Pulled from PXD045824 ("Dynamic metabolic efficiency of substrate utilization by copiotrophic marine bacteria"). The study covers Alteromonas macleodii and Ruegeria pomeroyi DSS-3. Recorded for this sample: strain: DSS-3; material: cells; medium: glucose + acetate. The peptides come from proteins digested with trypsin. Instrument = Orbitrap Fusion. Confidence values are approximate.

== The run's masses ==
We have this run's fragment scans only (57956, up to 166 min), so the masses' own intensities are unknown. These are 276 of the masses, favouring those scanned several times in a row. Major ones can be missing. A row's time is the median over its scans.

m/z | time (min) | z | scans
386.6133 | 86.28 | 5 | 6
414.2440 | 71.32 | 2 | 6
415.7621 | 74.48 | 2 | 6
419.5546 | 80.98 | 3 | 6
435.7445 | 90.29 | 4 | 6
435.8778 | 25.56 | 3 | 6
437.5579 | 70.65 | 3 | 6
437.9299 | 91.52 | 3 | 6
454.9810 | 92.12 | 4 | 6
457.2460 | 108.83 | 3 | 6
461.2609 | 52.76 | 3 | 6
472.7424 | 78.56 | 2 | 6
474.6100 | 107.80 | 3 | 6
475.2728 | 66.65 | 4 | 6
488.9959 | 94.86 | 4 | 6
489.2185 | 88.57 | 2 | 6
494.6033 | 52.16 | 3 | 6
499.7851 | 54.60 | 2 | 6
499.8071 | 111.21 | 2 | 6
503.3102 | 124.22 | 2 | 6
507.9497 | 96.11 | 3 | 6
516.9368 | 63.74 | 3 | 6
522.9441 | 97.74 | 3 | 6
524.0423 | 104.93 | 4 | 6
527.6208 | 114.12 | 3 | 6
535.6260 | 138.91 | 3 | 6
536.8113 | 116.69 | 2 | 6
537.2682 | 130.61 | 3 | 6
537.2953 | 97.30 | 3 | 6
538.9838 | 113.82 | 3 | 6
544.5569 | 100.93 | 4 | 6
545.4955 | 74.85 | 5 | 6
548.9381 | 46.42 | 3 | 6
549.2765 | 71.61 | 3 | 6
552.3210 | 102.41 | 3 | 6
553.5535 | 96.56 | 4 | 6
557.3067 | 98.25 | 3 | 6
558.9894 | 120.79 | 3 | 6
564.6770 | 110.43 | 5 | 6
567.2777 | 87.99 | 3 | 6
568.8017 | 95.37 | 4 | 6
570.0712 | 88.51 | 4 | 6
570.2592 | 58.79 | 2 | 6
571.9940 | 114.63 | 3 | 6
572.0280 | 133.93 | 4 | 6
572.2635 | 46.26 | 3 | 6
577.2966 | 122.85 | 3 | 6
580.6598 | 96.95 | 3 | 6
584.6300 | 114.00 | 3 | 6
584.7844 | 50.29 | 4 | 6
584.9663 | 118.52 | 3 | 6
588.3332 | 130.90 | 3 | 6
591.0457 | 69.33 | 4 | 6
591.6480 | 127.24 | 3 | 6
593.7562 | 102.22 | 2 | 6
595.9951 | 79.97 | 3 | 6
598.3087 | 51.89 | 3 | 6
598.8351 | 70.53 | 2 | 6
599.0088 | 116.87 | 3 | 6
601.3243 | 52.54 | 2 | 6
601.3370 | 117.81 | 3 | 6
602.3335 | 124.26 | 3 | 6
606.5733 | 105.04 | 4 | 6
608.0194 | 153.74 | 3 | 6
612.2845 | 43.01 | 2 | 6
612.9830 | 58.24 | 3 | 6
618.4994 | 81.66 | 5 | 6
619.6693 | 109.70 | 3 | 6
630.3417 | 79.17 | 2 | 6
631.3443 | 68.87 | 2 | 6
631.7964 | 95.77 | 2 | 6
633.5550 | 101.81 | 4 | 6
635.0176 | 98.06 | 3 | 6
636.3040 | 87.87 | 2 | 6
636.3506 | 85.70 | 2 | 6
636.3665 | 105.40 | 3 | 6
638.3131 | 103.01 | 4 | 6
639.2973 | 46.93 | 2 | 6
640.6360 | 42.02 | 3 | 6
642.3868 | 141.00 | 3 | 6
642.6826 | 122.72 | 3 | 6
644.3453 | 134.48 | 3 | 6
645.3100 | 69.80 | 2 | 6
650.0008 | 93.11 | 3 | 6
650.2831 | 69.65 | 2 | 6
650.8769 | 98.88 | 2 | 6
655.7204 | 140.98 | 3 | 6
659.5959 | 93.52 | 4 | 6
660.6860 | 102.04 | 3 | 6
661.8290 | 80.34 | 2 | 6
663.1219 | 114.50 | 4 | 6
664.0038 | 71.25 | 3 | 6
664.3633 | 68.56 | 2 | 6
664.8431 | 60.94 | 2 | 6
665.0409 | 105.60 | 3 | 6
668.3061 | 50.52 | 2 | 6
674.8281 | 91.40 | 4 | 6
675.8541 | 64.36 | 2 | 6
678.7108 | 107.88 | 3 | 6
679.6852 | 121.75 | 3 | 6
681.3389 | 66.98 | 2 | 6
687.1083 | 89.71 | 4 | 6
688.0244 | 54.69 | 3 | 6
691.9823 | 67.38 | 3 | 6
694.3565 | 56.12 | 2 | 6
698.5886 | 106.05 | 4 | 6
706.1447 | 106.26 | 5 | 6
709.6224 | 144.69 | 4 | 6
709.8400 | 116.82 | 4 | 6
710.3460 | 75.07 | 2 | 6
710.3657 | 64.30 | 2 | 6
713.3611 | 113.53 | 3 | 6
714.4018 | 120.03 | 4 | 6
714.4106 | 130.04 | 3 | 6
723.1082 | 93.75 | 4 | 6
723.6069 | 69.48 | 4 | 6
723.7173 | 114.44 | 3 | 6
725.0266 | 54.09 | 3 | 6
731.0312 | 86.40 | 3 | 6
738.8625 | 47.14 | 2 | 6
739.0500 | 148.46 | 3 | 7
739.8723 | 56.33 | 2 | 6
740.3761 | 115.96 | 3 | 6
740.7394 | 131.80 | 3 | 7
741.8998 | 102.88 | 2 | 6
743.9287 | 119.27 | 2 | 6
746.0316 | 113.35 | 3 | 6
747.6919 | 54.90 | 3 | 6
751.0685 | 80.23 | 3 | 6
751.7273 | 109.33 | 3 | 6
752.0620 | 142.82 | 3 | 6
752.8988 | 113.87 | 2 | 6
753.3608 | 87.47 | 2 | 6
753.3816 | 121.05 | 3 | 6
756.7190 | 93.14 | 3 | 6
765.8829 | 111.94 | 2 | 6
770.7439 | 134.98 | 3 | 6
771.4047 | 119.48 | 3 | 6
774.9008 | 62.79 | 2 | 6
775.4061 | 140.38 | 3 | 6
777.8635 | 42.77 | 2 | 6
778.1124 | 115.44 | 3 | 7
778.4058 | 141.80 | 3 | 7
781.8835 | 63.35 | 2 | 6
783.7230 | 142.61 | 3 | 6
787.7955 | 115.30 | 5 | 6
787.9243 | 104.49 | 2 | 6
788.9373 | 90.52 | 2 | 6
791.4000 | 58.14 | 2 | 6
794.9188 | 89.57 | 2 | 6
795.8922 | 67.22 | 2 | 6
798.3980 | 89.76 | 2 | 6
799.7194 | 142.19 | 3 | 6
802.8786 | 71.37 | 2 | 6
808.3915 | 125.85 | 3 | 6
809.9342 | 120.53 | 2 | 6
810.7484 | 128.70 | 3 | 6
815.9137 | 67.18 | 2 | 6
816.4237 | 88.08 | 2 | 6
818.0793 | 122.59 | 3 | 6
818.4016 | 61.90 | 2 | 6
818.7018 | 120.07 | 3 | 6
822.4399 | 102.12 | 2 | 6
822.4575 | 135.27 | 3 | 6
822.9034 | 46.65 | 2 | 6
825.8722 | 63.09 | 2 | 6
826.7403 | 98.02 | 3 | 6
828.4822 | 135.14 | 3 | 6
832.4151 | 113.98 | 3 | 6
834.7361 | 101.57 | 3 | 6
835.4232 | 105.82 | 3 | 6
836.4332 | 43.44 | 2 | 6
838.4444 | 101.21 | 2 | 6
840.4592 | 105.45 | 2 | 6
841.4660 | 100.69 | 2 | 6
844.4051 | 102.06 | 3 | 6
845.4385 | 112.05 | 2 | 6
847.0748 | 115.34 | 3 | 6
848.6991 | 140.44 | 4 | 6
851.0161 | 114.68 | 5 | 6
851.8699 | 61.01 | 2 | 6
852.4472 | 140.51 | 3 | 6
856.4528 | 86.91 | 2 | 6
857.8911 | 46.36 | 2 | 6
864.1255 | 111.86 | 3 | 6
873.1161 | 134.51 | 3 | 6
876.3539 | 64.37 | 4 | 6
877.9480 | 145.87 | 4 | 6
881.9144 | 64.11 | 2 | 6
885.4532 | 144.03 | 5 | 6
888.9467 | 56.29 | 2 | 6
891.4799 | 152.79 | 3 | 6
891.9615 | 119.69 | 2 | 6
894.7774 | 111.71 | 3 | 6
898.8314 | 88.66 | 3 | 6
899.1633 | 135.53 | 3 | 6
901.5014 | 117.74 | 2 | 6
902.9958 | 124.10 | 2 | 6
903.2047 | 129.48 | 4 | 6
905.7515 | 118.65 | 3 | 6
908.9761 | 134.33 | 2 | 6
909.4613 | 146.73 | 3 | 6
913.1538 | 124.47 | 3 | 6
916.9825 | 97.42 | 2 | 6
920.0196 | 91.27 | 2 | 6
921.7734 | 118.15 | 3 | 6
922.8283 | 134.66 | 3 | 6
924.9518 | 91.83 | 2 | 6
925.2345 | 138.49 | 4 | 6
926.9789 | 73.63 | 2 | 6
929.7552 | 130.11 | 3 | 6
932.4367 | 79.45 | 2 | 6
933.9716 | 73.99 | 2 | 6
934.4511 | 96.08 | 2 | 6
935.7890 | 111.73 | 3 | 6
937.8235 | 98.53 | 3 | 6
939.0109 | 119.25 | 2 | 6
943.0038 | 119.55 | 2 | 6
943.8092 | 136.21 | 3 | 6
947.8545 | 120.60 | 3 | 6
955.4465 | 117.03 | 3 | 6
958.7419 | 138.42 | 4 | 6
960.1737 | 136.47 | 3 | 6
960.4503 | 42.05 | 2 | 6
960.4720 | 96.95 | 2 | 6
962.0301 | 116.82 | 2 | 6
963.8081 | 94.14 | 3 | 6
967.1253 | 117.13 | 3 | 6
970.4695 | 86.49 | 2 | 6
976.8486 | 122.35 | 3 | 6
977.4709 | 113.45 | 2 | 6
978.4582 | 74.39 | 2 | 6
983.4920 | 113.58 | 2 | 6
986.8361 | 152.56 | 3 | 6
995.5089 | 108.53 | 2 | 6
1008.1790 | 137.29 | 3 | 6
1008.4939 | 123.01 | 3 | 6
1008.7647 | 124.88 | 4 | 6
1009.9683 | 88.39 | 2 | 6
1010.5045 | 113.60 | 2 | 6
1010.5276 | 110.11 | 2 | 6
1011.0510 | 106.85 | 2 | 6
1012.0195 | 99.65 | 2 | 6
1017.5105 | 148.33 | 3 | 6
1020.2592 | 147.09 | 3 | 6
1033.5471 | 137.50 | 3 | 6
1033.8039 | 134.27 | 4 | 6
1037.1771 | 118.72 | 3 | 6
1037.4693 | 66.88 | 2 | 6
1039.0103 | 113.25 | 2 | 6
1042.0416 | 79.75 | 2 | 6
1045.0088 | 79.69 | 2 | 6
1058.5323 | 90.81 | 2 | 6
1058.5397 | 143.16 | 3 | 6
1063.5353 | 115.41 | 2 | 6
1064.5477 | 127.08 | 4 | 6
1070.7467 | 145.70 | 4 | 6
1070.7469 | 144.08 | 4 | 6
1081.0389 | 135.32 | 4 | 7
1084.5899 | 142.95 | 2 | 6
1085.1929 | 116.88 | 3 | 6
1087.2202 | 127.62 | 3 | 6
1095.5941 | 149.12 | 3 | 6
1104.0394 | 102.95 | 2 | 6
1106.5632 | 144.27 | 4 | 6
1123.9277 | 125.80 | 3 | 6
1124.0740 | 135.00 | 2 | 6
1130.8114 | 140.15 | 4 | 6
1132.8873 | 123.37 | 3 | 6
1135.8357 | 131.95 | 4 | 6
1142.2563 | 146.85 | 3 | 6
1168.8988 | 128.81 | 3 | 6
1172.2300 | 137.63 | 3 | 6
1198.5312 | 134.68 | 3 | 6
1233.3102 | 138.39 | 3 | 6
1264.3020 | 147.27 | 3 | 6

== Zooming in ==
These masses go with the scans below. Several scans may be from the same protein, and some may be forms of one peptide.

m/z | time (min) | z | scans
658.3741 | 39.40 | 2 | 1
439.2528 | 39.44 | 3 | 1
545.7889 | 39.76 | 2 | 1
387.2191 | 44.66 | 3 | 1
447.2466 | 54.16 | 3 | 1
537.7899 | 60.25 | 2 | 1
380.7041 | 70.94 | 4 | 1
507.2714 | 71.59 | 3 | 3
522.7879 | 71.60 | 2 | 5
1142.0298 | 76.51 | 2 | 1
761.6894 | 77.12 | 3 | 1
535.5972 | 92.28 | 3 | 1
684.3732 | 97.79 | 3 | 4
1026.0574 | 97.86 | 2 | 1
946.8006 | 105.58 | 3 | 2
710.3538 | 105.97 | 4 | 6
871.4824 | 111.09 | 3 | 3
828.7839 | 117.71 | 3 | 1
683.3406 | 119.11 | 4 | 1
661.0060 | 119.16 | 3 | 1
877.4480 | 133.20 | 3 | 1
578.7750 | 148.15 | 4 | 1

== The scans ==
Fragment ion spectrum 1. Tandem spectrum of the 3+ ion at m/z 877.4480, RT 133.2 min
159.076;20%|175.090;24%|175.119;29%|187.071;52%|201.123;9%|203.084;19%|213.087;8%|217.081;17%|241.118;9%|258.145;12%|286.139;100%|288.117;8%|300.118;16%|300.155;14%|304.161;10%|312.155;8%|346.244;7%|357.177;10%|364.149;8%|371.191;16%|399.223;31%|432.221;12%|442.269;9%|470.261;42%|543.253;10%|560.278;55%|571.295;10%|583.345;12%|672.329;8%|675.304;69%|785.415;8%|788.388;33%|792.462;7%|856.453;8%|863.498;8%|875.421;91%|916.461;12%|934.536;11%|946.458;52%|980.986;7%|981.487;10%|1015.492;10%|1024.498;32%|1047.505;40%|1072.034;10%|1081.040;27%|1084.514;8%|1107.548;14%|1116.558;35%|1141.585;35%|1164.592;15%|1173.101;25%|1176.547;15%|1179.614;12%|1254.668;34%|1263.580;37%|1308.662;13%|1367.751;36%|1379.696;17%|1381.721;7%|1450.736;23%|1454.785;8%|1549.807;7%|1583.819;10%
Peak annotations: 159.08 (a2); 175.12 (y1); 187.07 (b2); 201.12 (internal-LS); 217.08 (internal-SE); 258.15 (a3); 286.14 (b3); 288.12 (internal-SEA); 304.16 (y2); 357.18 (internal-LDQ); 399.22 (b4); 432.22 (y3); 442.27 (a5); 470.26 (b5); 543.25 (y4-NH3); 560.28 (y4); 571.30 (b11++); 583.35 (b6); 675.30 (y5); 788.39 (y6); 875.42 (y7); 916.46 (y16++); 946.46 (y8); 980.99 (y17++); 981.49 (y17++ isotope); 1015.49 (y18-H2O++); 1024.50 (y18++); 1047.51 (y9); 1072.03 (y19-H2O++); 1081.04 (y19++); 1107.55 (y20-H2O++); 1116.56 (y20++); 1141.59 (b11); 1164.59 (y21-NH3++); 1173.10 (y21++); 1176.55 (y10); 1254.67 (b12); 1263.58 (y11); 1367.75 (b13); 1454.79 (b14); 1583.82 (b15)
Call: DAVLALSEARDLLSETASLDQQER, about even; or DAVLALSEARDLLSETASIDQQER, about even
The sequence fits with Ile and with Leu.
Source protein: HemY domain protein (SPO3851, Q5LLS0)
Probable second peptide in the scan: AMTDFASASAEVAAENMAAFAEVAKK, charge 3, m/z 877.75; its peaks: 203.08 (b2); 346.24 (y3); 792.46 (y7); 863.50 (y8); 934.54 (y9); 1179.61 (y11); 1308.66 (y12); 1379.70 (y13); 1450.74 (y14); 1549.81 (y15)

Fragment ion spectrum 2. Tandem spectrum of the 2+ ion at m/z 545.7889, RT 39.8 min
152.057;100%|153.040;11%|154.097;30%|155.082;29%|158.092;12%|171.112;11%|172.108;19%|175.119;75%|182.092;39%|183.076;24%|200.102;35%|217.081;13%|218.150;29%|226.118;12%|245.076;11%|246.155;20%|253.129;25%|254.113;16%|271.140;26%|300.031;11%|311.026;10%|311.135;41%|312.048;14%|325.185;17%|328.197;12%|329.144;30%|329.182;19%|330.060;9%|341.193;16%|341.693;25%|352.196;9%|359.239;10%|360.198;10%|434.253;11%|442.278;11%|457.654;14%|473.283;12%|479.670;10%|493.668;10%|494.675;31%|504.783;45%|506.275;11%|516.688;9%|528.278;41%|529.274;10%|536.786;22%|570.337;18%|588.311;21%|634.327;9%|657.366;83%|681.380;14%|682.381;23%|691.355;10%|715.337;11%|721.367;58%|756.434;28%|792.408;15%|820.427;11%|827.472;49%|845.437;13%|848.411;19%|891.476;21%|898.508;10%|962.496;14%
Peak annotations: 158.09 (y1-NH3); 172.11 (a2); 175.12 (y1); 182.09 (b2-H2O); 183.08 (b2-NH3); 200.10 (b2); 246.16 (y2); 253.13 (b3-H2O); 254.11 (b3-NH3); 271.14 (b3); 329.18 (internal-AAVS); 352.20 (b4-H2O); 359.24 (y3); 442.28 (y4-CH4SO); 506.28 (y4); 536.79 (precursor-H2O++); 570.34 (y5-CH4SO); 634.33 (y5); 657.37 (y6-CH4SO); 721.37 (y6); 756.43 (y7-CH4SO); 820.43 (y7); 827.47 (y8-CH4SO); 891.48 (y8); 898.51 (y9-CH4SO); 962.50 (y9)
Call: QAAVSQM[+15.9949]LAR, almost certain
Source protein: Transcriptional regulator, ArsR family (SPOA0427, Q5LKF4)

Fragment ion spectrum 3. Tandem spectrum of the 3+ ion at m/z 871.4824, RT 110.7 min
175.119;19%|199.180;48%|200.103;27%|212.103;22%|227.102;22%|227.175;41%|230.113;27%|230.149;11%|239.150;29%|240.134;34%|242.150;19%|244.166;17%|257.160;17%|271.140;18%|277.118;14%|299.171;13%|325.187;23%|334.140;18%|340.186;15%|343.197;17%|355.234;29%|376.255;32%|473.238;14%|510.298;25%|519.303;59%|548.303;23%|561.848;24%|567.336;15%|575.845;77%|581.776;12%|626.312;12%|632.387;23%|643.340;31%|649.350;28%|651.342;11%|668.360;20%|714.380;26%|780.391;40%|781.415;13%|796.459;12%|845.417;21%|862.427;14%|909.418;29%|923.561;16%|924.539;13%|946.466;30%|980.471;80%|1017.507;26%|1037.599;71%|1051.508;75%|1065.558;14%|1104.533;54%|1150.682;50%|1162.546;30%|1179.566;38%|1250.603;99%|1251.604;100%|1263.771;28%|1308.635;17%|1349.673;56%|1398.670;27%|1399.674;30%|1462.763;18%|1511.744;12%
Peak annotations: 199.18 (a2); 200.10 (internal-AQ); 227.10 (internal-PE); 227.18 (b2); 230.15 (internal-TK); 242.15 (internal-LQ); 257.16 (internal-QK); 271.14 (internal-AQA); 299.17 (internal-VAQ); 340.19 (internal-PEL); 355.23 (b3); 376.26 (y3); 510.30 (b9-H2O++); 519.30 (b9++); 548.30 (y5); 567.34 (b10-NH3++); 575.85 (b10++); 581.78 (y11-NH3++); 632.39 (b11++); 649.35 (y6); 668.36 (internal-PELTNL); 780.39 (y7); 923.56 (b8); 980.47 (y9); 1037.60 (b9); 1051.51 (y10); 1065.56 (y20++); 1150.68 (b10); 1162.55 (y11-NH3); 1179.57 (y11); 1250.60 (y12); 1263.77 (b11); 1349.67 (y13); 1462.76 (y14)
Call: LLQKPELTNLLVAQAAEMTGDTKK, almost certain
Source protein: HemY domain protein (SPO3851, Q5LLS0)
Probable second peptide in the scan: QTLFFSATMAPEIER, charge 2, m/z 870.93; its peaks: 175.12 (y1); 230.11 (b2); 343.20 (b3); 643.34 (y5); 714.38 (y6); 845.42 (y7); 946.47 (y8); 1017.51 (y9); 1104.53 (y10); 1251.60 (y11); 1398.67 (y12)

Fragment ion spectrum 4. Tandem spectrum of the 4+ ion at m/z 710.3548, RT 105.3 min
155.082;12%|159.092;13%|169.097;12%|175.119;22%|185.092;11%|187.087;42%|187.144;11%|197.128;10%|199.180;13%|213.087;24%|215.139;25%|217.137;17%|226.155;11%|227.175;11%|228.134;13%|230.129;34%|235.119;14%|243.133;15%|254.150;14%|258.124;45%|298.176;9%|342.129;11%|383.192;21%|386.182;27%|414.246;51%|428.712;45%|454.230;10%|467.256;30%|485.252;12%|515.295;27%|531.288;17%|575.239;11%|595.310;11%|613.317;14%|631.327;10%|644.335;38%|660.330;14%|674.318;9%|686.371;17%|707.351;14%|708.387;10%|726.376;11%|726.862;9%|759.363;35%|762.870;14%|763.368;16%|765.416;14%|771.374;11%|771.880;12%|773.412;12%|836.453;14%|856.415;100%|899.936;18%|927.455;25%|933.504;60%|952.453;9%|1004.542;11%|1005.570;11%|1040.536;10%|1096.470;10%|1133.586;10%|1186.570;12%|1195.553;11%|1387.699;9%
Peak annotations: 159.09 (immonium W); 169.10 (internal-AP); 175.12 (y1); 185.09 (internal-PD-CO); 213.09 (internal-PD); 228.13 (internal-QV); 230.13 (a2); 235.12 (internal-PH); 243.13 (internal-EI); 258.12 (b2); 342.13 (internal-PDE); 386.18 (b3); 414.25 (y4); 428.71 (y8++); 485.25 (b4); 515.30 (y5); 644.34 (y6); 759.36 (y7); 856.42 (y8); 899.94 (b16++); 927.46 (y9); 1040.54 (y10); 1387.70 (y13)
Call: AWQVQPHPDLAHAFAEIAPDETPAAR, almost certain
Source protein: HemY domain protein (SPO3851, Q5LLS0)
Probable second peptide in the scan: ITTVSEIPGVEAPAYQDVLK, charge 3, m/z 710.72; its peaks: 215.14 (b2); 631.33 (b6); 765.42 (y6); 836.45 (y7); 933.50 (y8); 1004.54 (y9); 1133.59 (y10)

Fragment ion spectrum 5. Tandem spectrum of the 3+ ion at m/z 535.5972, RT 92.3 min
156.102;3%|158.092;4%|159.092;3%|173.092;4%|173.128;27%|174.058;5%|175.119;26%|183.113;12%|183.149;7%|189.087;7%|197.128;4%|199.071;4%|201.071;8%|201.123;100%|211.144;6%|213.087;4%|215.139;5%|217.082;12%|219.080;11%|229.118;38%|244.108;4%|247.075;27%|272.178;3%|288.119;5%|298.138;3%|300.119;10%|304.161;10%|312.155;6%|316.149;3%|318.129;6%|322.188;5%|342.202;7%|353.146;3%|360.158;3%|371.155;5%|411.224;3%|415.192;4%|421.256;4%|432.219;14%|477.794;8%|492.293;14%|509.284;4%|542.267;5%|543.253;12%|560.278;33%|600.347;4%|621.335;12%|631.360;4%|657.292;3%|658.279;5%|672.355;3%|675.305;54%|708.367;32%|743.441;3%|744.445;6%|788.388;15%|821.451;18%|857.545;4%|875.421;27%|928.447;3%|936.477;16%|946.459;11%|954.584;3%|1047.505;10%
Peak annotations: 158.09 (y1-NH3); 173.09 (internal-TA); 175.12 (y1); 189.09 (internal-SE-CO); 199.07 (internal-SE-H2O); 201.12 (a2); 217.08 (internal-SE); 229.12 (b2); 298.14 (internal-SLD-H2O); 300.12 (internal-SET-H2O); 304.16 (y2); 316.15 (internal-SLD); 318.13 (internal-SET); 342.20 (b3); 411.22 (b4-H2O); 415.19 (y3-NH3); 432.22 (y3); 542.27 (y4-H2O); 543.25 (y4-NH3); 560.28 (y4); 657.29 (y5-H2O); 658.28 (y5-NH3); 675.31 (y5); 788.39 (y6); 875.42 (y7); 928.45 (y8-H2O); 946.46 (y8); 1047.51 (y9)
Call: DLLSETASLDQQER, about even; or DLLSETASIDQQER, about even
The sequence fits with Ile and with Leu.
Source protein: HemY domain protein (SPO3851, Q5LLS0)
Probable second peptide in the scan: MDLSEAVFR, charge 2, m/z 534.26; its peaks: 247.08 (b2); 322.19 (y2); 360.16 (b3); 421.26 (y3); 492.29 (y4); 621.34 (y5); 708.37 (y6); 821.45 (y7); 936.48 (y8)

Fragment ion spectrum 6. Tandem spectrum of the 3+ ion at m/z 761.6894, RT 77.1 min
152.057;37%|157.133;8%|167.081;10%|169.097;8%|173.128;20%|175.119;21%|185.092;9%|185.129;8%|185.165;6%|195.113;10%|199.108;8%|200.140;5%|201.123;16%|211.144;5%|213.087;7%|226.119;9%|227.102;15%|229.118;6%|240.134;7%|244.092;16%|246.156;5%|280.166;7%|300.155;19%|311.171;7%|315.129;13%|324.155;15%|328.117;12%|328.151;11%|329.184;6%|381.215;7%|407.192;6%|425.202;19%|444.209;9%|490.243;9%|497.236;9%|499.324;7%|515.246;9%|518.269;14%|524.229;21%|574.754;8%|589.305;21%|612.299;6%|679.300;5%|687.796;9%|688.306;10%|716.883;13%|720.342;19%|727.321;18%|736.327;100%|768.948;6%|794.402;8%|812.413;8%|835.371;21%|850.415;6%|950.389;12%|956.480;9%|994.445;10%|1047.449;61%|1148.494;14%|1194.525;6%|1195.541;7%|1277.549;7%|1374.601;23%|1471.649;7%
Peak annotations: 167.08 (internal-PS-H2O); 169.10 (internal-AP); 173.13 (a2); 175.12 (y1); 185.09 (internal-PS); 195.11 (internal-PP); 199.11 (internal-TP); 201.12 (b2); 211.14 (internal-LP); 213.09 (internal-PD); 227.10 (internal-PE); 244.09 (internal-QD); 246.16 (y2); 311.17 (b3-H2O); 315.13 (internal-QDA); 324.16 (internal-PPE); 328.15 (internal-PET); 329.18 (b3); 425.20 (internal-PPET); 444.21 (b4); 497.24 (b5-H2O); 515.25 (b5); 518.27 (y5); 524.23 (y10++); 574.75 (y11++); 589.31 (y6); 612.30 (b6); 687.80 (y13++); 720.34 (y7); 727.32 (y14-H2O++); 736.33 (y14++); 794.40 (b8-H2O); 812.41 (b8); 835.37 (y8); 1047.45 (y10); 1148.49 (y11); 1277.55 (y12); 1374.60 (y13); 1471.65 (y14)
Call: TVQDAPSLPPETPDDMASNAAR, almost certain
Source protein: Transcriptional regulator, ArsR family (SPOA0427, Q5LKF4)

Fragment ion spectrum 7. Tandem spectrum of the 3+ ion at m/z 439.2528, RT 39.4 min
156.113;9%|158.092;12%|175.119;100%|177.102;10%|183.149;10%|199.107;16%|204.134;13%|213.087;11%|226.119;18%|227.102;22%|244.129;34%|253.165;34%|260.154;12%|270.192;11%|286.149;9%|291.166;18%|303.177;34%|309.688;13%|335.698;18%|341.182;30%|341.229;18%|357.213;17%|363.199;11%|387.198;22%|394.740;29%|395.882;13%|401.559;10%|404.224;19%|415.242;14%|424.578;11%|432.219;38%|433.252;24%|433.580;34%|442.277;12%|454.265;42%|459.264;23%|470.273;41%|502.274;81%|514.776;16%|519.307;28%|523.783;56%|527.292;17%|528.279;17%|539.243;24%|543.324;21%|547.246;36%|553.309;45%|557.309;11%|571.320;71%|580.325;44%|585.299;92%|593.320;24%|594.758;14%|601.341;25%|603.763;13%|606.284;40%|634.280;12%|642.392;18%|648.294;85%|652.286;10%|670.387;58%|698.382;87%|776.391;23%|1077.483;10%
Peak annotations: 158.09 (y1-NH3); 175.12 (y1); 253.17 (b2-NH3); 260.15 (y4++); 270.19 (b2); 286.15 (internal-RE); 309.69 (y5++); 341.18 (b6-NH3++); 357.21 (internal-GLVS); 394.74 (y7++); 401.56 (y10+++); 415.24 (y3-NH3); 433.25 (precursor-H2O+++); 433.58 (precursor-NH3+++); 459.26 (y8++); 502.27 (y4-NH3); 514.78 (y9-H2O++); 523.78 (y9++); 528.28 (b4); 571.32 (b10++); 585.30 (b5); 593.32 (y10-NH3++); 601.34 (y5-NH3); 698.38 (b6)
Call: LREEGLVSTRR, almost certain
Source protein: Transcriptional regulator, ArsR family (SPOA0427, Q5LKF4)
Probable second peptide in the scan: RALETVTDEQR, charge 3, m/z 439.90; its peaks: 303.18 (y2); 341.23 (b3); 432.22 (y3); 470.27 (b4); 547.25 (y4); 648.29 (y5); 670.39 (b6)

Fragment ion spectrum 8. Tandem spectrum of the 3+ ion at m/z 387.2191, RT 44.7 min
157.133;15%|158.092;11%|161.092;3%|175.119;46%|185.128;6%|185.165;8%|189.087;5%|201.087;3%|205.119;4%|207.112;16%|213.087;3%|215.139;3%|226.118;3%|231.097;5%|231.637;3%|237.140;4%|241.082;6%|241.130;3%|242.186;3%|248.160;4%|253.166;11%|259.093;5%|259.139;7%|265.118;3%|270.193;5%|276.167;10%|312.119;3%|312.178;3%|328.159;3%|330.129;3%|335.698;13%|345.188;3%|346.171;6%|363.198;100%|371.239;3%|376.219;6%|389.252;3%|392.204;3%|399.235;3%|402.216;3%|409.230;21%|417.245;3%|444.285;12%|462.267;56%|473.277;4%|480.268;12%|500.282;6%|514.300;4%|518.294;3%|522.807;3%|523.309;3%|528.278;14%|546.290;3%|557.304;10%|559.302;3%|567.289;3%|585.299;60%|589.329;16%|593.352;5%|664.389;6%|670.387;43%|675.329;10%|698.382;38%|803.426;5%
Relative to scan 7, this peptide measures about 156.10 Da lighter. Recurring here: scan 7's b2, b4, b5, b6 and y1. Moved by the same mass, divided by the ion's charge: scan 7's y5++ to 231.64 (y4++ here).
Peak annotations: 158.09 (y1-NH3); 161.09 (internal-ST-CO); 175.12 (y1); 189.09 (internal-ST); 231.10 (internal-EE-CO); 231.64 (y4++); 241.08 (internal-EE-H2O); 253.17 (b2-NH3); 259.09 (internal-EE); 259.14 (y2-NH3); 270.19 (b2); 276.17 (y2); 345.19 (y3-H2O); 346.17 (y3-NH3); 363.20 (y3); 371.24 (a3); 399.24 (b3); 462.27 (y4); 500.28 (a4); 528.28 (b4); 557.30 (a5); 567.29 (b5-H2O); 585.30 (b5); 670.39 (a6); 698.38 (b6)
Call: LREEGLVSTR, almost certain
Source protein: Transcriptional regulator, ArsR family (SPOA0427, Q5LKF4)
Probable second peptide in the scan: AYEEALAPHR, charge 3, m/z 386.20; its peaks: 312.18 (y2); 409.23 (y3); 480.27 (y4); 593.35 (y5); 664.39 (y6)

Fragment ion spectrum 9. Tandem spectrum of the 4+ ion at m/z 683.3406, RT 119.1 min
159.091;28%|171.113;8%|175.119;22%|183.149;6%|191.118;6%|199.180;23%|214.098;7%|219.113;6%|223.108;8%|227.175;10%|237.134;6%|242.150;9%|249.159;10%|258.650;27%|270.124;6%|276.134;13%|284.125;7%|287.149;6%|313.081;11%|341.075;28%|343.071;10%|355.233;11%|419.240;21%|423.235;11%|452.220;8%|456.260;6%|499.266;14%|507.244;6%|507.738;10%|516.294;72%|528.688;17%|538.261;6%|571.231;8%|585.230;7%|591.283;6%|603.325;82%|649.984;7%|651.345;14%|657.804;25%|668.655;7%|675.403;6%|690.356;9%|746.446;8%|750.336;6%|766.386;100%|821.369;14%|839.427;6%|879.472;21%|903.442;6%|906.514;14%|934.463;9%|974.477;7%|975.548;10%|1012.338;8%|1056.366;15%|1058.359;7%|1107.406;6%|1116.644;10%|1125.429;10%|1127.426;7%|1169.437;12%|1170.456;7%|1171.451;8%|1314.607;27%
Peak annotations: 159.09 (immonium W); 175.12 (y1); 199.18 (a2); 227.18 (b2); 284.13 (internal-GPE); 355.23 (b3); 423.24 (y3); 452.22 (y7++); 507.24 (y8-H2O++); 507.74 (y8-NH3++); 538.26 (y4); 651.35 (y5); 657.80 (y11++); 668.66 (y18+++); 974.48 (b17-NH3++); 1314.61 (y11)
Call: LLQWWGPEGLHVPADQHDLDFTR, highly likely
Source protein: Aha1 domain protein (SPO3351, Q5LN61)

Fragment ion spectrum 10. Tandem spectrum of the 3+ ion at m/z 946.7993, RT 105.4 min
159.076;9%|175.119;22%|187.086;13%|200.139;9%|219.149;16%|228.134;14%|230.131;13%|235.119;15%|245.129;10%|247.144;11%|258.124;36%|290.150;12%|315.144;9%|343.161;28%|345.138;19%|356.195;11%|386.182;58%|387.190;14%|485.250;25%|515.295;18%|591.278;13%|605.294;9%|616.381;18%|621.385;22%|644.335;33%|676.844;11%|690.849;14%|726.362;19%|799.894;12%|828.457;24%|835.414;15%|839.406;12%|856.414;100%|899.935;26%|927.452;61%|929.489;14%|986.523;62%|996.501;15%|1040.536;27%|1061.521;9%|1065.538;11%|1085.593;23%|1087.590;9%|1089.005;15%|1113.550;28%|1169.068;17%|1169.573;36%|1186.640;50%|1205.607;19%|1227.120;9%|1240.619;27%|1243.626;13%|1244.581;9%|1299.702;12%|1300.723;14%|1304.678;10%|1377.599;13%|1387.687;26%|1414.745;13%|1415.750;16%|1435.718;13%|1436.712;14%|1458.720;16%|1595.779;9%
The same neutral mass as scan 4, in a different charge state and at about the same time. Recurring here: that scan's b16++, y1, y5, y6, y8, y9, y10 and y13.
Peak annotations: 175.12 (y1); 200.14 (internal-QV-CO); 228.13 (internal-QV); 230.13 (a2); 235.12 (internal-PH); 258.12 (b2); 290.15 (internal-AFA); 315.14 (internal-WQ); 356.20 (internal-QVQ); 386.18 (b3); 485.25 (b4); 515.30 (y5); 644.34 (y6); 690.85 (b12++); 726.36 (b13++); 799.89 (b14++); 835.41 (b15++); 856.41 (y8); 899.94 (b16++); 927.45 (y9); 996.50 (y19++); 1040.54 (y10); 1113.55 (y21++); 1169.07 (y22-NH3++); 1169.57 (y11); 1227.12 (y23++); 1240.62 (y12); 1243.63 (b11); 1387.69 (y13); 1458.72 (y14); 1595.78 (y15)
Call: AWQVQPHPDLAHAFAEIAPDETPAAR, almost certain
Source protein: HemY domain protein (SPO3851, Q5LLS0)
Probable second peptide in the scan: FVSAADITVGTPDISLAGR, charge 2, m/z 945.50; its peaks: 247.14 (b2); 591.28 (b6); 616.38 (y6); 828.46 (y8); 986.52 (y10); 1085.59 (y11); 1186.64 (y12); 1414.75 (y14)

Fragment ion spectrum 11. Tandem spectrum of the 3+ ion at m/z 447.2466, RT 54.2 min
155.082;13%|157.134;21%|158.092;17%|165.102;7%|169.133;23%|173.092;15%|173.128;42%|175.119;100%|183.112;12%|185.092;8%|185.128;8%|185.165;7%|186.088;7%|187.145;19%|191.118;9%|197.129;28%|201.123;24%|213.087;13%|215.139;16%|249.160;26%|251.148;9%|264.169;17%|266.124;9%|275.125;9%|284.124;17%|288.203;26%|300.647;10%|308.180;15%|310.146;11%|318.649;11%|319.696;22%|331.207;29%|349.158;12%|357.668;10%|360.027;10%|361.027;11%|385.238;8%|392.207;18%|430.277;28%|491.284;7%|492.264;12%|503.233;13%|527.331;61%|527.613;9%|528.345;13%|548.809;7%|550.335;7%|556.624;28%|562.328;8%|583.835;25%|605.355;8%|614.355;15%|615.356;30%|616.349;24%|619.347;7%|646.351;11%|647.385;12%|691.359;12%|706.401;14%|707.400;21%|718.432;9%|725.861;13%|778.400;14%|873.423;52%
Peak annotations: 158.09 (y1-NH3); 175.12 (y1); 264.17 (y5++); 331.21 (y3); 349.16 (b3); 357.67 (b6++); 430.28 (y4); 503.23 (internal-HHLD); 527.33 (y5)
Call: NPHHLDVPVVGR, almost certain
Source protein: DUF1579 domain-containing protein (SPOA0272a, V5XJ79)

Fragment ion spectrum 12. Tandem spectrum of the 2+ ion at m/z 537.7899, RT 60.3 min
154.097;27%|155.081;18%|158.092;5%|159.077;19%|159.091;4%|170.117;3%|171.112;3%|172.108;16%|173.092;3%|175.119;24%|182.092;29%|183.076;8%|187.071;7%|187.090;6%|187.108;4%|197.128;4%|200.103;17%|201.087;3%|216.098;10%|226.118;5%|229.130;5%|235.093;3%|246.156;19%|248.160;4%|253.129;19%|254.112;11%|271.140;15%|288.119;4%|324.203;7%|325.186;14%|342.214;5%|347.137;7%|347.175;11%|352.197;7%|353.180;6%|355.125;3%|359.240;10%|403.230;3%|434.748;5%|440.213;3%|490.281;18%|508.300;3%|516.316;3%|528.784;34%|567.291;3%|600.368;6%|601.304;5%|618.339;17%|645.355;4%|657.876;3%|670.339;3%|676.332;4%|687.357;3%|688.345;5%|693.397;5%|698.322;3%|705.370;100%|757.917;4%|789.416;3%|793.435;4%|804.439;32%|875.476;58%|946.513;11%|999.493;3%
Relative to scan 2, this peptide measures about 16.00 Da lighter. Shared peaks include scan 2's b2, b3, y1, y2 and y3. Shifted by that mass: that scan's y4 to 490.28, y5 to 618.34, y6 to 705.37, y7 to 804.44, y8 to 875.48.
Peak annotations: 158.09 (y1-NH3); 171.11 (internal-AV); 172.11 (a2); 175.12 (y1); 182.09 (b2-H2O); 183.08 (b2-NH3); 187.11 (internal-VS); 200.10 (b2); 216.10 (internal-SQ); 229.13 (y2-NH3); 246.16 (y2); 253.13 (b3-H2O); 254.11 (b3-NH3); 271.14 (b3); 342.21 (y3-NH3); 347.14 (internal-SQM); 352.20 (b4-H2O); 353.18 (b4-NH3); 359.24 (y3); 440.21 (b5-NH3); 490.28 (y4); 528.78 (precursor-H2O++); 567.29 (b6-H2O); 618.34 (y5); 687.36 (y6-H2O); 688.35 (y6-NH3); 698.32 (b7-H2O); 705.37 (y6); 804.44 (y7); 875.48 (y8); 946.51 (y9)
Call: QAAVSQMLAR, almost certain
Source protein: Transcriptional regulator, ArsR family (SPOA0427, Q5LKF4)

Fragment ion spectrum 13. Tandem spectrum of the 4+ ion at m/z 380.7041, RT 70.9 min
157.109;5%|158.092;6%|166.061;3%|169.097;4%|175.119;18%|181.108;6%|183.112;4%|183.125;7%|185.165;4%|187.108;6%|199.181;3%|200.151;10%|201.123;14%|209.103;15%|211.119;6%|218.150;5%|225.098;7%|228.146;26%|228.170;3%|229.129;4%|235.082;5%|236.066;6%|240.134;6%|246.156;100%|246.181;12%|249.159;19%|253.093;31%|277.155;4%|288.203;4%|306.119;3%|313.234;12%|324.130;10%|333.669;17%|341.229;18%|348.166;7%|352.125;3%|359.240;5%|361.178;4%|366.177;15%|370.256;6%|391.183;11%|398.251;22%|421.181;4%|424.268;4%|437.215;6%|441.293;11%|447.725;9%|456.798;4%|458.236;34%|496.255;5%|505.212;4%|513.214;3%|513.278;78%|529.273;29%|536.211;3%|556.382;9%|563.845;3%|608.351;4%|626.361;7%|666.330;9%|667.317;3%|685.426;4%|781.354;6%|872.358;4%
Peak annotations: 157.11 (y1-H2O); 158.09 (y1-NH3); 169.10 (internal-AP); 175.12 (y1); 181.11 (internal-HA-CO); 200.15 (a2); 209.10 (internal-HA); 211.12 (b2-NH3); 225.10 (internal-DH-CO); 228.15 (b2); 229.13 (y2-NH3); 246.16 (y2); 253.09 (internal-DH); 313.23 (a3); 324.13 (internal-DHA); 333.67 (y6++); 341.23 (b3); 361.18 (y3); 366.18 (internal-LDH); 370.26 (a4); 391.18 (y7++); 398.25 (b4); 421.18 (internal-DHAP); 437.22 (internal-LDHA); 447.73 (y8++); 458.24 (y4); 496.26 (b5-NH3); 513.28 (b5); 529.27 (y5); 608.35 (b6-H2O); 626.36 (b6); 666.33 (y6); 781.35 (y7)
Call: RALGDLLDHAPDAR, almost certain
Source protein: HemY domain protein (SPO3851, Q5LLS0)

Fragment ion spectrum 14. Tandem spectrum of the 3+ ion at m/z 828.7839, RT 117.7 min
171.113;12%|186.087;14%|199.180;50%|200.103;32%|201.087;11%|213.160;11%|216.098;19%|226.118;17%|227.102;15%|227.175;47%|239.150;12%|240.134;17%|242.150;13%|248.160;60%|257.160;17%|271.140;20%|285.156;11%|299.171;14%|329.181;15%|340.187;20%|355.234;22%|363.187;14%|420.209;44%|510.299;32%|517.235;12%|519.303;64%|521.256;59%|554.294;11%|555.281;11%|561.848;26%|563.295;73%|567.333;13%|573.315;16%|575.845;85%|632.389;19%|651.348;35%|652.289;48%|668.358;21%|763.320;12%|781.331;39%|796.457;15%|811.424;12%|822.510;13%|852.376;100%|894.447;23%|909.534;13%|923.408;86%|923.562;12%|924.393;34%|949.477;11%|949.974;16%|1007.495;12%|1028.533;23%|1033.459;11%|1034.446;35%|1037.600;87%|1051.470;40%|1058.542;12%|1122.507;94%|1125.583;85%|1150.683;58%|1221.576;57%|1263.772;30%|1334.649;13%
Compared with scan 3, the neutral mass is about 128.10 Da lighter. Recurring here: scan 3's b3, b8, b9, b9++, b10, b10++, b11 and b11++. Shifted by that mass: that scan's y3 to 248.16 (y2 here), y5 to 420.21 (y4 here), y6 to 521.26 (y5 here), y9 to 852.38 (y8 here), y10 to 923.41 (y9 here).
Peak annotations: 171.11 (internal-VA); 199.18 (a2); 200.10 (internal-AQ); 201.09 (internal-AE); 213.16 (internal-LV); 216.10 (internal-TN); 227.10 (internal-PE); 227.18 (b2); 242.15 (internal-LQ); 248.16 (y2); 257.16 (internal-QK); 271.14 (internal-AQA); 299.17 (internal-VAQ); 329.18 (internal-LTN); 340.19 (internal-PEL); 355.23 (b3); 363.19 (y3); 420.21 (y4); 510.30 (b9-H2O++); 517.24 (y10-H2O++); 519.30 (b9++); 521.26 (y5); 555.28 (internal-PELTN); 567.33 (b10-NH3++); 575.85 (b10++); 632.39 (b11++); 668.36 (internal-PELTNL); 822.51 (b7); 852.38 (y8); 923.41 (y9); 923.56 (b8); 1033.46 (y10-H2O); 1034.45 (y10-NH3); 1037.60 (b9); 1051.47 (y10); 1122.51 (y11); 1150.68 (b10); 1221.58 (y12); 1263.77 (b11)
Call: LLQKPELTNLLVAQAAEMTGDTK, almost certain
Source protein: HemY domain protein (SPO3851, Q5LLS0)

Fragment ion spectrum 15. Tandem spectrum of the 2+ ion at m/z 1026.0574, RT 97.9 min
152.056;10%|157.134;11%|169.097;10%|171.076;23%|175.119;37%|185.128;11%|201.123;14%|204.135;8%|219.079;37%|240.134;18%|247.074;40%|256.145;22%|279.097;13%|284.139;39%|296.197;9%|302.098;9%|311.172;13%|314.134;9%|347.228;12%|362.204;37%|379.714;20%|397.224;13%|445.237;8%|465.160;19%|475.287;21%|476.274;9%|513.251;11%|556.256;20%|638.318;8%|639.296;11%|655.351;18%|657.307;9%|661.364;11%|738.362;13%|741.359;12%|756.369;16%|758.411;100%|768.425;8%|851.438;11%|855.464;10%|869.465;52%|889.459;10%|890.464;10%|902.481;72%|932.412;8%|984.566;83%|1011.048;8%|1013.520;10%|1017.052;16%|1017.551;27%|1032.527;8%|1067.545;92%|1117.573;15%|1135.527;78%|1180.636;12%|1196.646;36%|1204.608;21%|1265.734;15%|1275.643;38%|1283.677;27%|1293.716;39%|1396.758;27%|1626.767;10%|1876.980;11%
Peak annotations: 157.13 (a2); 169.10 (internal-PA); 175.12 (y1); 185.13 (b2); 201.12 (internal-LS); 240.13 (internal-PAA); 311.17 (internal-PAAA); 513.25 (internal-PAAAMA); 638.32 (b6-NH3); 655.35 (b6); 768.43 (b7); 855.46 (b8); 869.47 (y17++); 984.57 (y10); 1017.05 (precursor-H2O++); 1017.55 (precursor-NH3++); 1067.55 (b10); 1180.64 (b11); 1196.65 (y12); 1283.68 (y13); 1293.72 (b12); 1396.76 (y14); 1876.98 (b19)
Call: AIEANRLSPDLIPAAAMAAR, highly likely
Source protein: HemY domain protein (SPO3851, Q5LLS0)

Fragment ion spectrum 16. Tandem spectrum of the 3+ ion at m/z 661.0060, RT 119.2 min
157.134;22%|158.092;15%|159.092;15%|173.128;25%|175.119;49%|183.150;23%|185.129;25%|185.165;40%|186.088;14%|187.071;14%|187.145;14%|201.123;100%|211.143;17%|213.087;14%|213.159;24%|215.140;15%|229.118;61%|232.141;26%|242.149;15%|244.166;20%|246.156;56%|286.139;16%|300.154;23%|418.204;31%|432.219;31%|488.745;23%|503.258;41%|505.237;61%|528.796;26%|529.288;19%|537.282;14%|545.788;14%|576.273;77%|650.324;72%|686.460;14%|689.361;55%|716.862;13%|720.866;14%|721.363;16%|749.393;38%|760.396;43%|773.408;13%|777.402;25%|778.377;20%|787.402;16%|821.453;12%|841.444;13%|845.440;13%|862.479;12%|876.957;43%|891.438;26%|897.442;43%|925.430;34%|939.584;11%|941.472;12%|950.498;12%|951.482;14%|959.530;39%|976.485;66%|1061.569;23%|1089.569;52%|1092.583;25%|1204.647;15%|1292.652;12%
Peak annotations: 158.09 (y1-NH3); 175.12 (y1); 232.14 (y2); 300.15 (internal-EGL); 418.20 (y4); 488.75 (b9++); 505.24 (y5); 576.27 (y6); 760.40 (y8); 891.44 (y9); 976.49 (b9); 1061.57 (a10); 1089.57 (b10)
Call: RGYQALTEGLMALASGEGR picked at isotope +1, almost certain
Source protein: HemY domain protein (SPO3851, Q5LLS0)

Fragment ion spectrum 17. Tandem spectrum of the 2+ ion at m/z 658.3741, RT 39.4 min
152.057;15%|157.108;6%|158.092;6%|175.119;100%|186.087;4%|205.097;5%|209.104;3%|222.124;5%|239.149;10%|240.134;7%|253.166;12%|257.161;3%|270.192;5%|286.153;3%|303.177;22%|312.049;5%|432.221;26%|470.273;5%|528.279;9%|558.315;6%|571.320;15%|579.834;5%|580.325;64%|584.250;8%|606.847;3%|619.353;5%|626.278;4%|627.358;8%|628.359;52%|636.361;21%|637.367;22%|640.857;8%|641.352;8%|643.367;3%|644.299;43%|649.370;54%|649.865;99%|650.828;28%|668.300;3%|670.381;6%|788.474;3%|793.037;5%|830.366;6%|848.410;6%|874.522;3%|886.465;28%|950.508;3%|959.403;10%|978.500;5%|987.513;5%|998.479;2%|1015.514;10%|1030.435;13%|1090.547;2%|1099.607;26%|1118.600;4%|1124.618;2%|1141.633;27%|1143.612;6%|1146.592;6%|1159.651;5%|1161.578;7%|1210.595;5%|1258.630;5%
Same neutral mass as scan 7, in a different charge state and at about the same time. Shared peaks include that scan's b2, b4, b10++ and y1.
Peak annotations: 157.11 (y1-H2O); 158.09 (y1-NH3); 175.12 (y1); 253.17 (b2-NH3); 270.19 (b2); 528.28 (b4); 571.32 (b10++); 649.37 (precursor-H2O++); 649.87 (precursor-NH3++); 788.47 (y7); 1141.63 (b10)
Call: LREEGLVSTRR, highly likely
Source protein: Transcriptional regulator, ArsR family (SPOA0427, Q5LKF4)
Probable second peptide in the scan: RALETVTDEQR, charge 2, m/z 659.34; its peaks: 303.18 (y2); 432.22 (y3); 470.27 (b4); 848.41 (y7); 886.47 (b8); 1161.58 (y10)

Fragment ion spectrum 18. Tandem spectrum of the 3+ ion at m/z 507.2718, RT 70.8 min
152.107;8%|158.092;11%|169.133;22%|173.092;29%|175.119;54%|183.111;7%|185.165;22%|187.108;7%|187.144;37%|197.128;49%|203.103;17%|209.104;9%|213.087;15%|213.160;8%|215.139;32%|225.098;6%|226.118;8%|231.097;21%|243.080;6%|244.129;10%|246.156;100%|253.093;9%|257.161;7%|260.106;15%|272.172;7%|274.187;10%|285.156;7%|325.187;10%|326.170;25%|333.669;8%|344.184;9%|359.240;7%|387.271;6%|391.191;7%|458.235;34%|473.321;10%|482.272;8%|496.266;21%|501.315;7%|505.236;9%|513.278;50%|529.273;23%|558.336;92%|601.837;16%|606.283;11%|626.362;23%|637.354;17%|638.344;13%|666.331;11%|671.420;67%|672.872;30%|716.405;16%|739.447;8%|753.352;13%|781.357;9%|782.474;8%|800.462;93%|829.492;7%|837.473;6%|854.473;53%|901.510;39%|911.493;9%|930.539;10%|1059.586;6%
Same neutral mass as scan 13, at another charge and at about the same time. Shared peaks include that scan's b6, y1, y2, y4, y5, y6, y6++ and y7.
Peak annotations: 158.09 (y1-NH3); 175.12 (y1); 246.16 (y2); 333.67 (y6++); 458.24 (y4); 496.27 (b9++); 513.28 (b5); 529.27 (y5); 626.36 (b6); 666.33 (y6); 739.45 (b7); 781.36 (y7); 854.47 (b8)
Call: RALGDLLDHAPDAR, almost certain
Source protein: HemY domain protein (SPO3851, Q5LLS0)
Probable second peptide in the scan: MQVTETLNEGLKR, charge 3, m/z 506.94; its peaks: 260.11 (b2); 473.32 (y4); 716.41 (y6); 829.49 (y7); 930.54 (y8); 1059.59 (y9)

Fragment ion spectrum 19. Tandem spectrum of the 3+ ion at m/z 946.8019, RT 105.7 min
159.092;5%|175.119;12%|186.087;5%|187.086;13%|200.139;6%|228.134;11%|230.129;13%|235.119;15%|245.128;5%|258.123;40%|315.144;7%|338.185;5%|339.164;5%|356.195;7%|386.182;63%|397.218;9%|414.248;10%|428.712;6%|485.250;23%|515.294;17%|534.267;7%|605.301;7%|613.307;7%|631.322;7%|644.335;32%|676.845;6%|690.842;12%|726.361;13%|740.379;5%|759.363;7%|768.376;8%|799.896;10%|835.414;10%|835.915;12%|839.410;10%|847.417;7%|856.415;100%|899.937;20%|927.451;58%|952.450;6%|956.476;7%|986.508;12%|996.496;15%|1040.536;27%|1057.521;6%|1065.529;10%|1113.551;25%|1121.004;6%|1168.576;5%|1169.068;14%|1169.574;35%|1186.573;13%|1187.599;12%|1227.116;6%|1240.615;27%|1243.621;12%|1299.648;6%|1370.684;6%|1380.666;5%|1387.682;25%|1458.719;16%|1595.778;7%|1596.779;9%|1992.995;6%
The same neutral mass as scan 4, in a different charge state and at about the same time. The peaks in common include scan 4's y5, y6, y7, y8, y8++, y9, y10 and y13.
Peak annotations: 159.09 (immonium W); 175.12 (y1); 200.14 (internal-QV-CO); 228.13 (internal-QV); 230.13 (a2); 235.12 (internal-PH); 258.12 (b2); 315.14 (internal-WQ); 356.20 (internal-QVQ); 386.18 (b3); 397.22 (y4-NH3); 414.25 (y4); 428.71 (y8++); 485.25 (b4); 515.29 (y5); 534.27 (internal-PDLAH); 605.30 (internal-PDLAHA); 613.31 (b5); 631.32 (internal-PHPDLA); 644.34 (y6); 690.84 (b12++); 726.36 (b13++); 759.36 (y7); 799.90 (b14++); 835.41 (b15++); 835.92 (b15++ isotope); 847.42 (b7); 856.42 (y8); 899.94 (b16++); 927.45 (y9); 956.48 (b17++); 996.50 (y19++); 1040.54 (y10); 1113.55 (y21++); 1168.58 (y22-H2O++); 1169.07 (y22-NH3++); 1169.57 (y11); 1227.12 (y23++); 1240.62 (y12); 1243.62 (b11); 1380.67 (b12); 1387.68 (y13); 1458.72 (y14); 1595.78 (y15); 1596.78 (y15 isotope)
Call: AWQVQPHPDLAHAFAEIAPDETPAAR, almost certain
Source protein: HemY domain protein (SPO3851, Q5LLS0)

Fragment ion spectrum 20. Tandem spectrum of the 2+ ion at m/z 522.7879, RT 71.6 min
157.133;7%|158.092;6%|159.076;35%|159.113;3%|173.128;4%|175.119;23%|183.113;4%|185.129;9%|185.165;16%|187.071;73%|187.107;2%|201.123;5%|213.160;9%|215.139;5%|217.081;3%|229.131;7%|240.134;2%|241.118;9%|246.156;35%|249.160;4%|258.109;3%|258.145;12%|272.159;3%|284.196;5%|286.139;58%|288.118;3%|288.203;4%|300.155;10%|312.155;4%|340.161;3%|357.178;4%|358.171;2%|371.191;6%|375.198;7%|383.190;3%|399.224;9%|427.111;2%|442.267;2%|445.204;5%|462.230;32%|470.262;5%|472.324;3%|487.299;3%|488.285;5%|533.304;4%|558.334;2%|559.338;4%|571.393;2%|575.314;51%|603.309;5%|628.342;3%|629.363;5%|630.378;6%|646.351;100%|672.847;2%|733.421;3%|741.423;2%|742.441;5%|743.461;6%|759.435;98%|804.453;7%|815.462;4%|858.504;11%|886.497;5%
Peak annotations: 157.13 (internal-LA-CO); 158.09 (y1-NH3); 159.08 (a2); 173.13 (internal-LS-CO); 175.12 (y1); 183.11 (internal-LS-H2O); 185.13 (internal-LA); 185.17 (internal-VL-CO); 187.07 (b2); 201.12 (internal-LS); 213.16 (internal-VL); 217.08 (internal-SE); 229.13 (y2-NH3); 246.16 (y2); 258.15 (a3); 272.16 (internal-ALS); 284.20 (internal-AVL); 286.14 (b3); 288.12 (internal-SEA); 358.17 (y3-NH3); 375.20 (y3); 399.22 (b4); 442.27 (a5); 445.20 (y4-NH3); 462.23 (y4); 470.26 (b5); 575.31 (y5); 628.34 (y6-H2O); 646.35 (y6); 741.42 (y7-H2O); 759.44 (y7); 858.50 (y8)
Call: DAVLALSEAR, almost certain
Source protein: HemY domain protein (SPO3851, Q5LLS0)
Probable second peptide in the scan: SAADEVAILR, charge 2, m/z 522.79; its peaks: 288.20 (y2); 472.32 (y4); 571.39 (y5); 815.46 (y7); 886.50 (y8)

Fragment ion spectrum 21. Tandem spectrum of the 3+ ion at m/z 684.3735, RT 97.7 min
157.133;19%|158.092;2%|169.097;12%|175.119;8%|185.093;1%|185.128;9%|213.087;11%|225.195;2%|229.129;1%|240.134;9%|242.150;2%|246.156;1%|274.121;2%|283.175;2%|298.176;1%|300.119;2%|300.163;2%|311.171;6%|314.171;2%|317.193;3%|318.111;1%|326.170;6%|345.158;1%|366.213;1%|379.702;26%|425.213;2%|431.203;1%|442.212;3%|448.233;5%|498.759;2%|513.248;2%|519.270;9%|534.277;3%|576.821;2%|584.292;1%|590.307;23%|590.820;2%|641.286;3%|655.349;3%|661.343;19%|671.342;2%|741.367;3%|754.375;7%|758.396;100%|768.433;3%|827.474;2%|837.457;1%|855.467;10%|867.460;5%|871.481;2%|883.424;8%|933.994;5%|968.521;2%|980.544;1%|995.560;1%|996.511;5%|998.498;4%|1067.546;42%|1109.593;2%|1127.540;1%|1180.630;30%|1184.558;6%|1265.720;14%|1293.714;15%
The same neutral mass as scan 15, in a different charge state and at about the same time. Recurring here: that scan's b2, b6, b7, b8, b10, b11, b12 and y1.
Peak annotations: 157.13 (a2); 158.09 (y1-NH3); 169.10 (internal-PA); 175.12 (y1); 185.09 (internal-SP); 185.13 (b2); 213.09 (internal-PD); 229.13 (y2-NH3); 240.13 (internal-PAA); 246.16 (y2); 274.12 (internal-AAM); 298.18 (internal-LSP); 300.12 (internal-SPD); 300.16 (y3-NH3); 311.17 (internal-PAAA); 314.17 (b3); 317.19 (y3); 326.17 (internal-PDL); 345.16 (internal-AAAM); 379.70 (y8++); 431.20 (y4-NH3); 442.21 (internal-PAAAM); 448.23 (y4); 513.25 (internal-PAAAMA); 519.27 (y5); 534.28 (b10++); 590.31 (y6); 590.82 (b11++); 655.35 (b6); 661.34 (y7); 741.37 (y8-NH3); 758.40 (y8); 768.43 (b7); 827.47 (a8); 837.46 (b8-H2O); 855.47 (b8); 871.48 (y9); 933.99 (y18++); 1067.55 (b10); 1180.63 (b11); 1265.72 (a12); 1293.71 (b12)
Call: AIEANRLSPDLIPAAAMAAR, almost certain
Source protein: HemY domain protein (SPO3851, Q5LLS0)

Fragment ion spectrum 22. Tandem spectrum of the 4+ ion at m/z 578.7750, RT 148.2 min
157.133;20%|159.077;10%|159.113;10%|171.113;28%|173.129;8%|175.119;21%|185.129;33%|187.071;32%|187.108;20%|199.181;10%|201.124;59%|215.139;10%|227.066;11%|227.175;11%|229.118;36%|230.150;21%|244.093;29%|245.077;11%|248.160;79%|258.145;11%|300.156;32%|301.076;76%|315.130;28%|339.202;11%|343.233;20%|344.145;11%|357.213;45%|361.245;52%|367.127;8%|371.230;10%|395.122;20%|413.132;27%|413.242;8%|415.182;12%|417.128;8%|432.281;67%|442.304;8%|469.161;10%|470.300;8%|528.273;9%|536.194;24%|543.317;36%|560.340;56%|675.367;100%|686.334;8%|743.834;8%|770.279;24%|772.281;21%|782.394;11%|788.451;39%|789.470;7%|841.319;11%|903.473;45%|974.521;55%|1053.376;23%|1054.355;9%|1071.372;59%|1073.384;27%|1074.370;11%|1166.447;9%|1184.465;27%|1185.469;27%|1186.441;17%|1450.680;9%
Peak annotations: no assignments
Call: unassigned

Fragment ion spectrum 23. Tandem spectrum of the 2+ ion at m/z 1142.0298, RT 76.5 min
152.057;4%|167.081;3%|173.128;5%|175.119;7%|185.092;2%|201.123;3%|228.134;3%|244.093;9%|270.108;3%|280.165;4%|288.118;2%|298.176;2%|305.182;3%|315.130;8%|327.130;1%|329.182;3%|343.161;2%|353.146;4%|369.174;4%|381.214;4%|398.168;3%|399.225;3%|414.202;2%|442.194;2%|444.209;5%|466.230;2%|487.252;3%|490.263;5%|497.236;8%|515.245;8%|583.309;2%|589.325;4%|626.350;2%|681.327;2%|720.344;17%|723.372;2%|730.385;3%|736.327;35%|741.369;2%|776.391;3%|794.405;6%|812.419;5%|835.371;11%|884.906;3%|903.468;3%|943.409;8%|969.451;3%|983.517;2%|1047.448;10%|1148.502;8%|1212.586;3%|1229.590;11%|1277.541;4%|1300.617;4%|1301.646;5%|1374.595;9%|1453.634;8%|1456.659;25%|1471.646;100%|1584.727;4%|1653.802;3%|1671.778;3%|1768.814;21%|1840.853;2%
The same neutral mass as scan 6, at another charge. Recurring here: that scan's y7, y8, y10, y11, y12, y13, y14 and y14++.
Peak annotations: 167.08 (internal-PS-H2O); 173.13 (a2); 175.12 (y1); 185.09 (internal-PS); 201.12 (b2); 228.13 (internal-VQ); 244.09 (internal-QD); 280.17 (internal-PSL-H2O); 298.18 (internal-PSL); 315.13 (internal-QDA); 329.18 (b3); 343.16 (internal-VQD); 444.21 (b4); 487.25 (a5); 497.24 (b5-H2O); 515.25 (b5); 720.34 (y7); 736.33 (y14++); 794.41 (b8-H2O); 812.42 (b8); 835.37 (y8); 884.91 (y17++); 1047.45 (y10); 1148.50 (y11); 1277.54 (y12); 1374.60 (y13); 1453.63 (y14-H2O); 1471.65 (y14); 1584.73 (y15); 1768.81 (y17)
Call: TVQDAPSLPPETPDDMASNAAR, almost certain
Source protein: Transcriptional regulator, ArsR family (SPOA0427, Q5LKF4)

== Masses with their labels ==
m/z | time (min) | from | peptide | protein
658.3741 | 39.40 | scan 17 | LREEGLVSTRR | Transcriptional regulator, ArsR family (Q5LKF4)
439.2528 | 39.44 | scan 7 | LREEGLVSTRR | Transcriptional regulator, ArsR family (Q5LKF4)
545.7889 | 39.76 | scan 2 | QAAVSQM[+15.9949]LAR | Transcriptional regulator, ArsR family (Q5LKF4)
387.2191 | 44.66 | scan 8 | LREEGLVSTR | Transcriptional regulator, ArsR family (Q5LKF4)
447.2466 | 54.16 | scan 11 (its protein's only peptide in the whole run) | NPHHLDVPVVGR | DUF1579 domain-containing protein (V5XJ79) (rests on one peptide)
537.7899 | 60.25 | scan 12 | QAAVSQMLAR | Transcriptional regulator, ArsR family (Q5LKF4)
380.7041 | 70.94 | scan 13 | RALGDLLDHAPDAR | HemY domain protein (Q5LLS0)
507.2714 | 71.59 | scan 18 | RALGDLLDHAPDAR | HemY domain protein (Q5LLS0)
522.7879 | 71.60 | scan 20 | DAVLALSEAR | HemY domain protein (Q5LLS0)
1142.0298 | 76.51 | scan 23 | TVQDAPSLPPETPDDMASNAAR | Transcriptional regulator, ArsR family (Q5LKF4)
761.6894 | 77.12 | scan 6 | TVQDAPSLPPETPDDMASNAAR | Transcriptional regulator, ArsR family (Q5LKF4)
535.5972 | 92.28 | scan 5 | DLLSETASLDQQER (I or L uncertain) | HemY domain protein (Q5LLS0)
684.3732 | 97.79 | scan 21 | AIEANRLSPDLIPAAAMAAR | HemY domain protein (Q5LLS0)
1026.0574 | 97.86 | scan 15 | AIEANRLSPDLIPAAAMAAR | HemY domain protein (Q5LLS0)
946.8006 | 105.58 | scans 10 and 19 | AWQVQPHPDLAHAFAEIAPDETPAAR | HemY domain protein (Q5LLS0)
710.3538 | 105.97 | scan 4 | AWQVQPHPDLAHAFAEIAPDETPAAR | HemY domain protein (Q5LLS0)
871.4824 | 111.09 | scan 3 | LLQKPELTNLLVAQAAEMTGDTKK | HemY domain protein (Q5LLS0)
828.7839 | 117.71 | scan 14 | LLQKPELTNLLVAQAAEMTGDTK | HemY domain protein (Q5LLS0)
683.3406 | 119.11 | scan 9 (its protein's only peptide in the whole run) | LLQWWGPEGLHVPADQHDLDFTR | Aha1 domain protein (Q5LN61) (rests on one peptide)
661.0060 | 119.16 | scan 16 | RGYQALTEGLMALASGEGR picked at isotope +1 | HemY domain protein (Q5LLS0)
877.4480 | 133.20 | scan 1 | DAVLALSEARDLLSETASLDQQER (I or L uncertain) | HemY domain protein (Q5LLS0)
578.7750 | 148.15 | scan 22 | unknown | -

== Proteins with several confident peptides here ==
- Scans 1, 3, 4, 5, 10, 13, 14, 15, 16, 18, 19, 20 and 21: 9 peptides of HemY domain protein (SPO3851, Q5LLS0). These scans cover residues 90-108, 120-143, 234-277, 295-320 and 356-369 of its 493 residues.
- Scans 2, 6, 7, 8, 12, 17 and 23: 4 peptides of Transcriptional regulator, ArsR family (SPOA0427, Q5LKF4). These scans cover residues 2-23 and 61-81 of its 110 residues.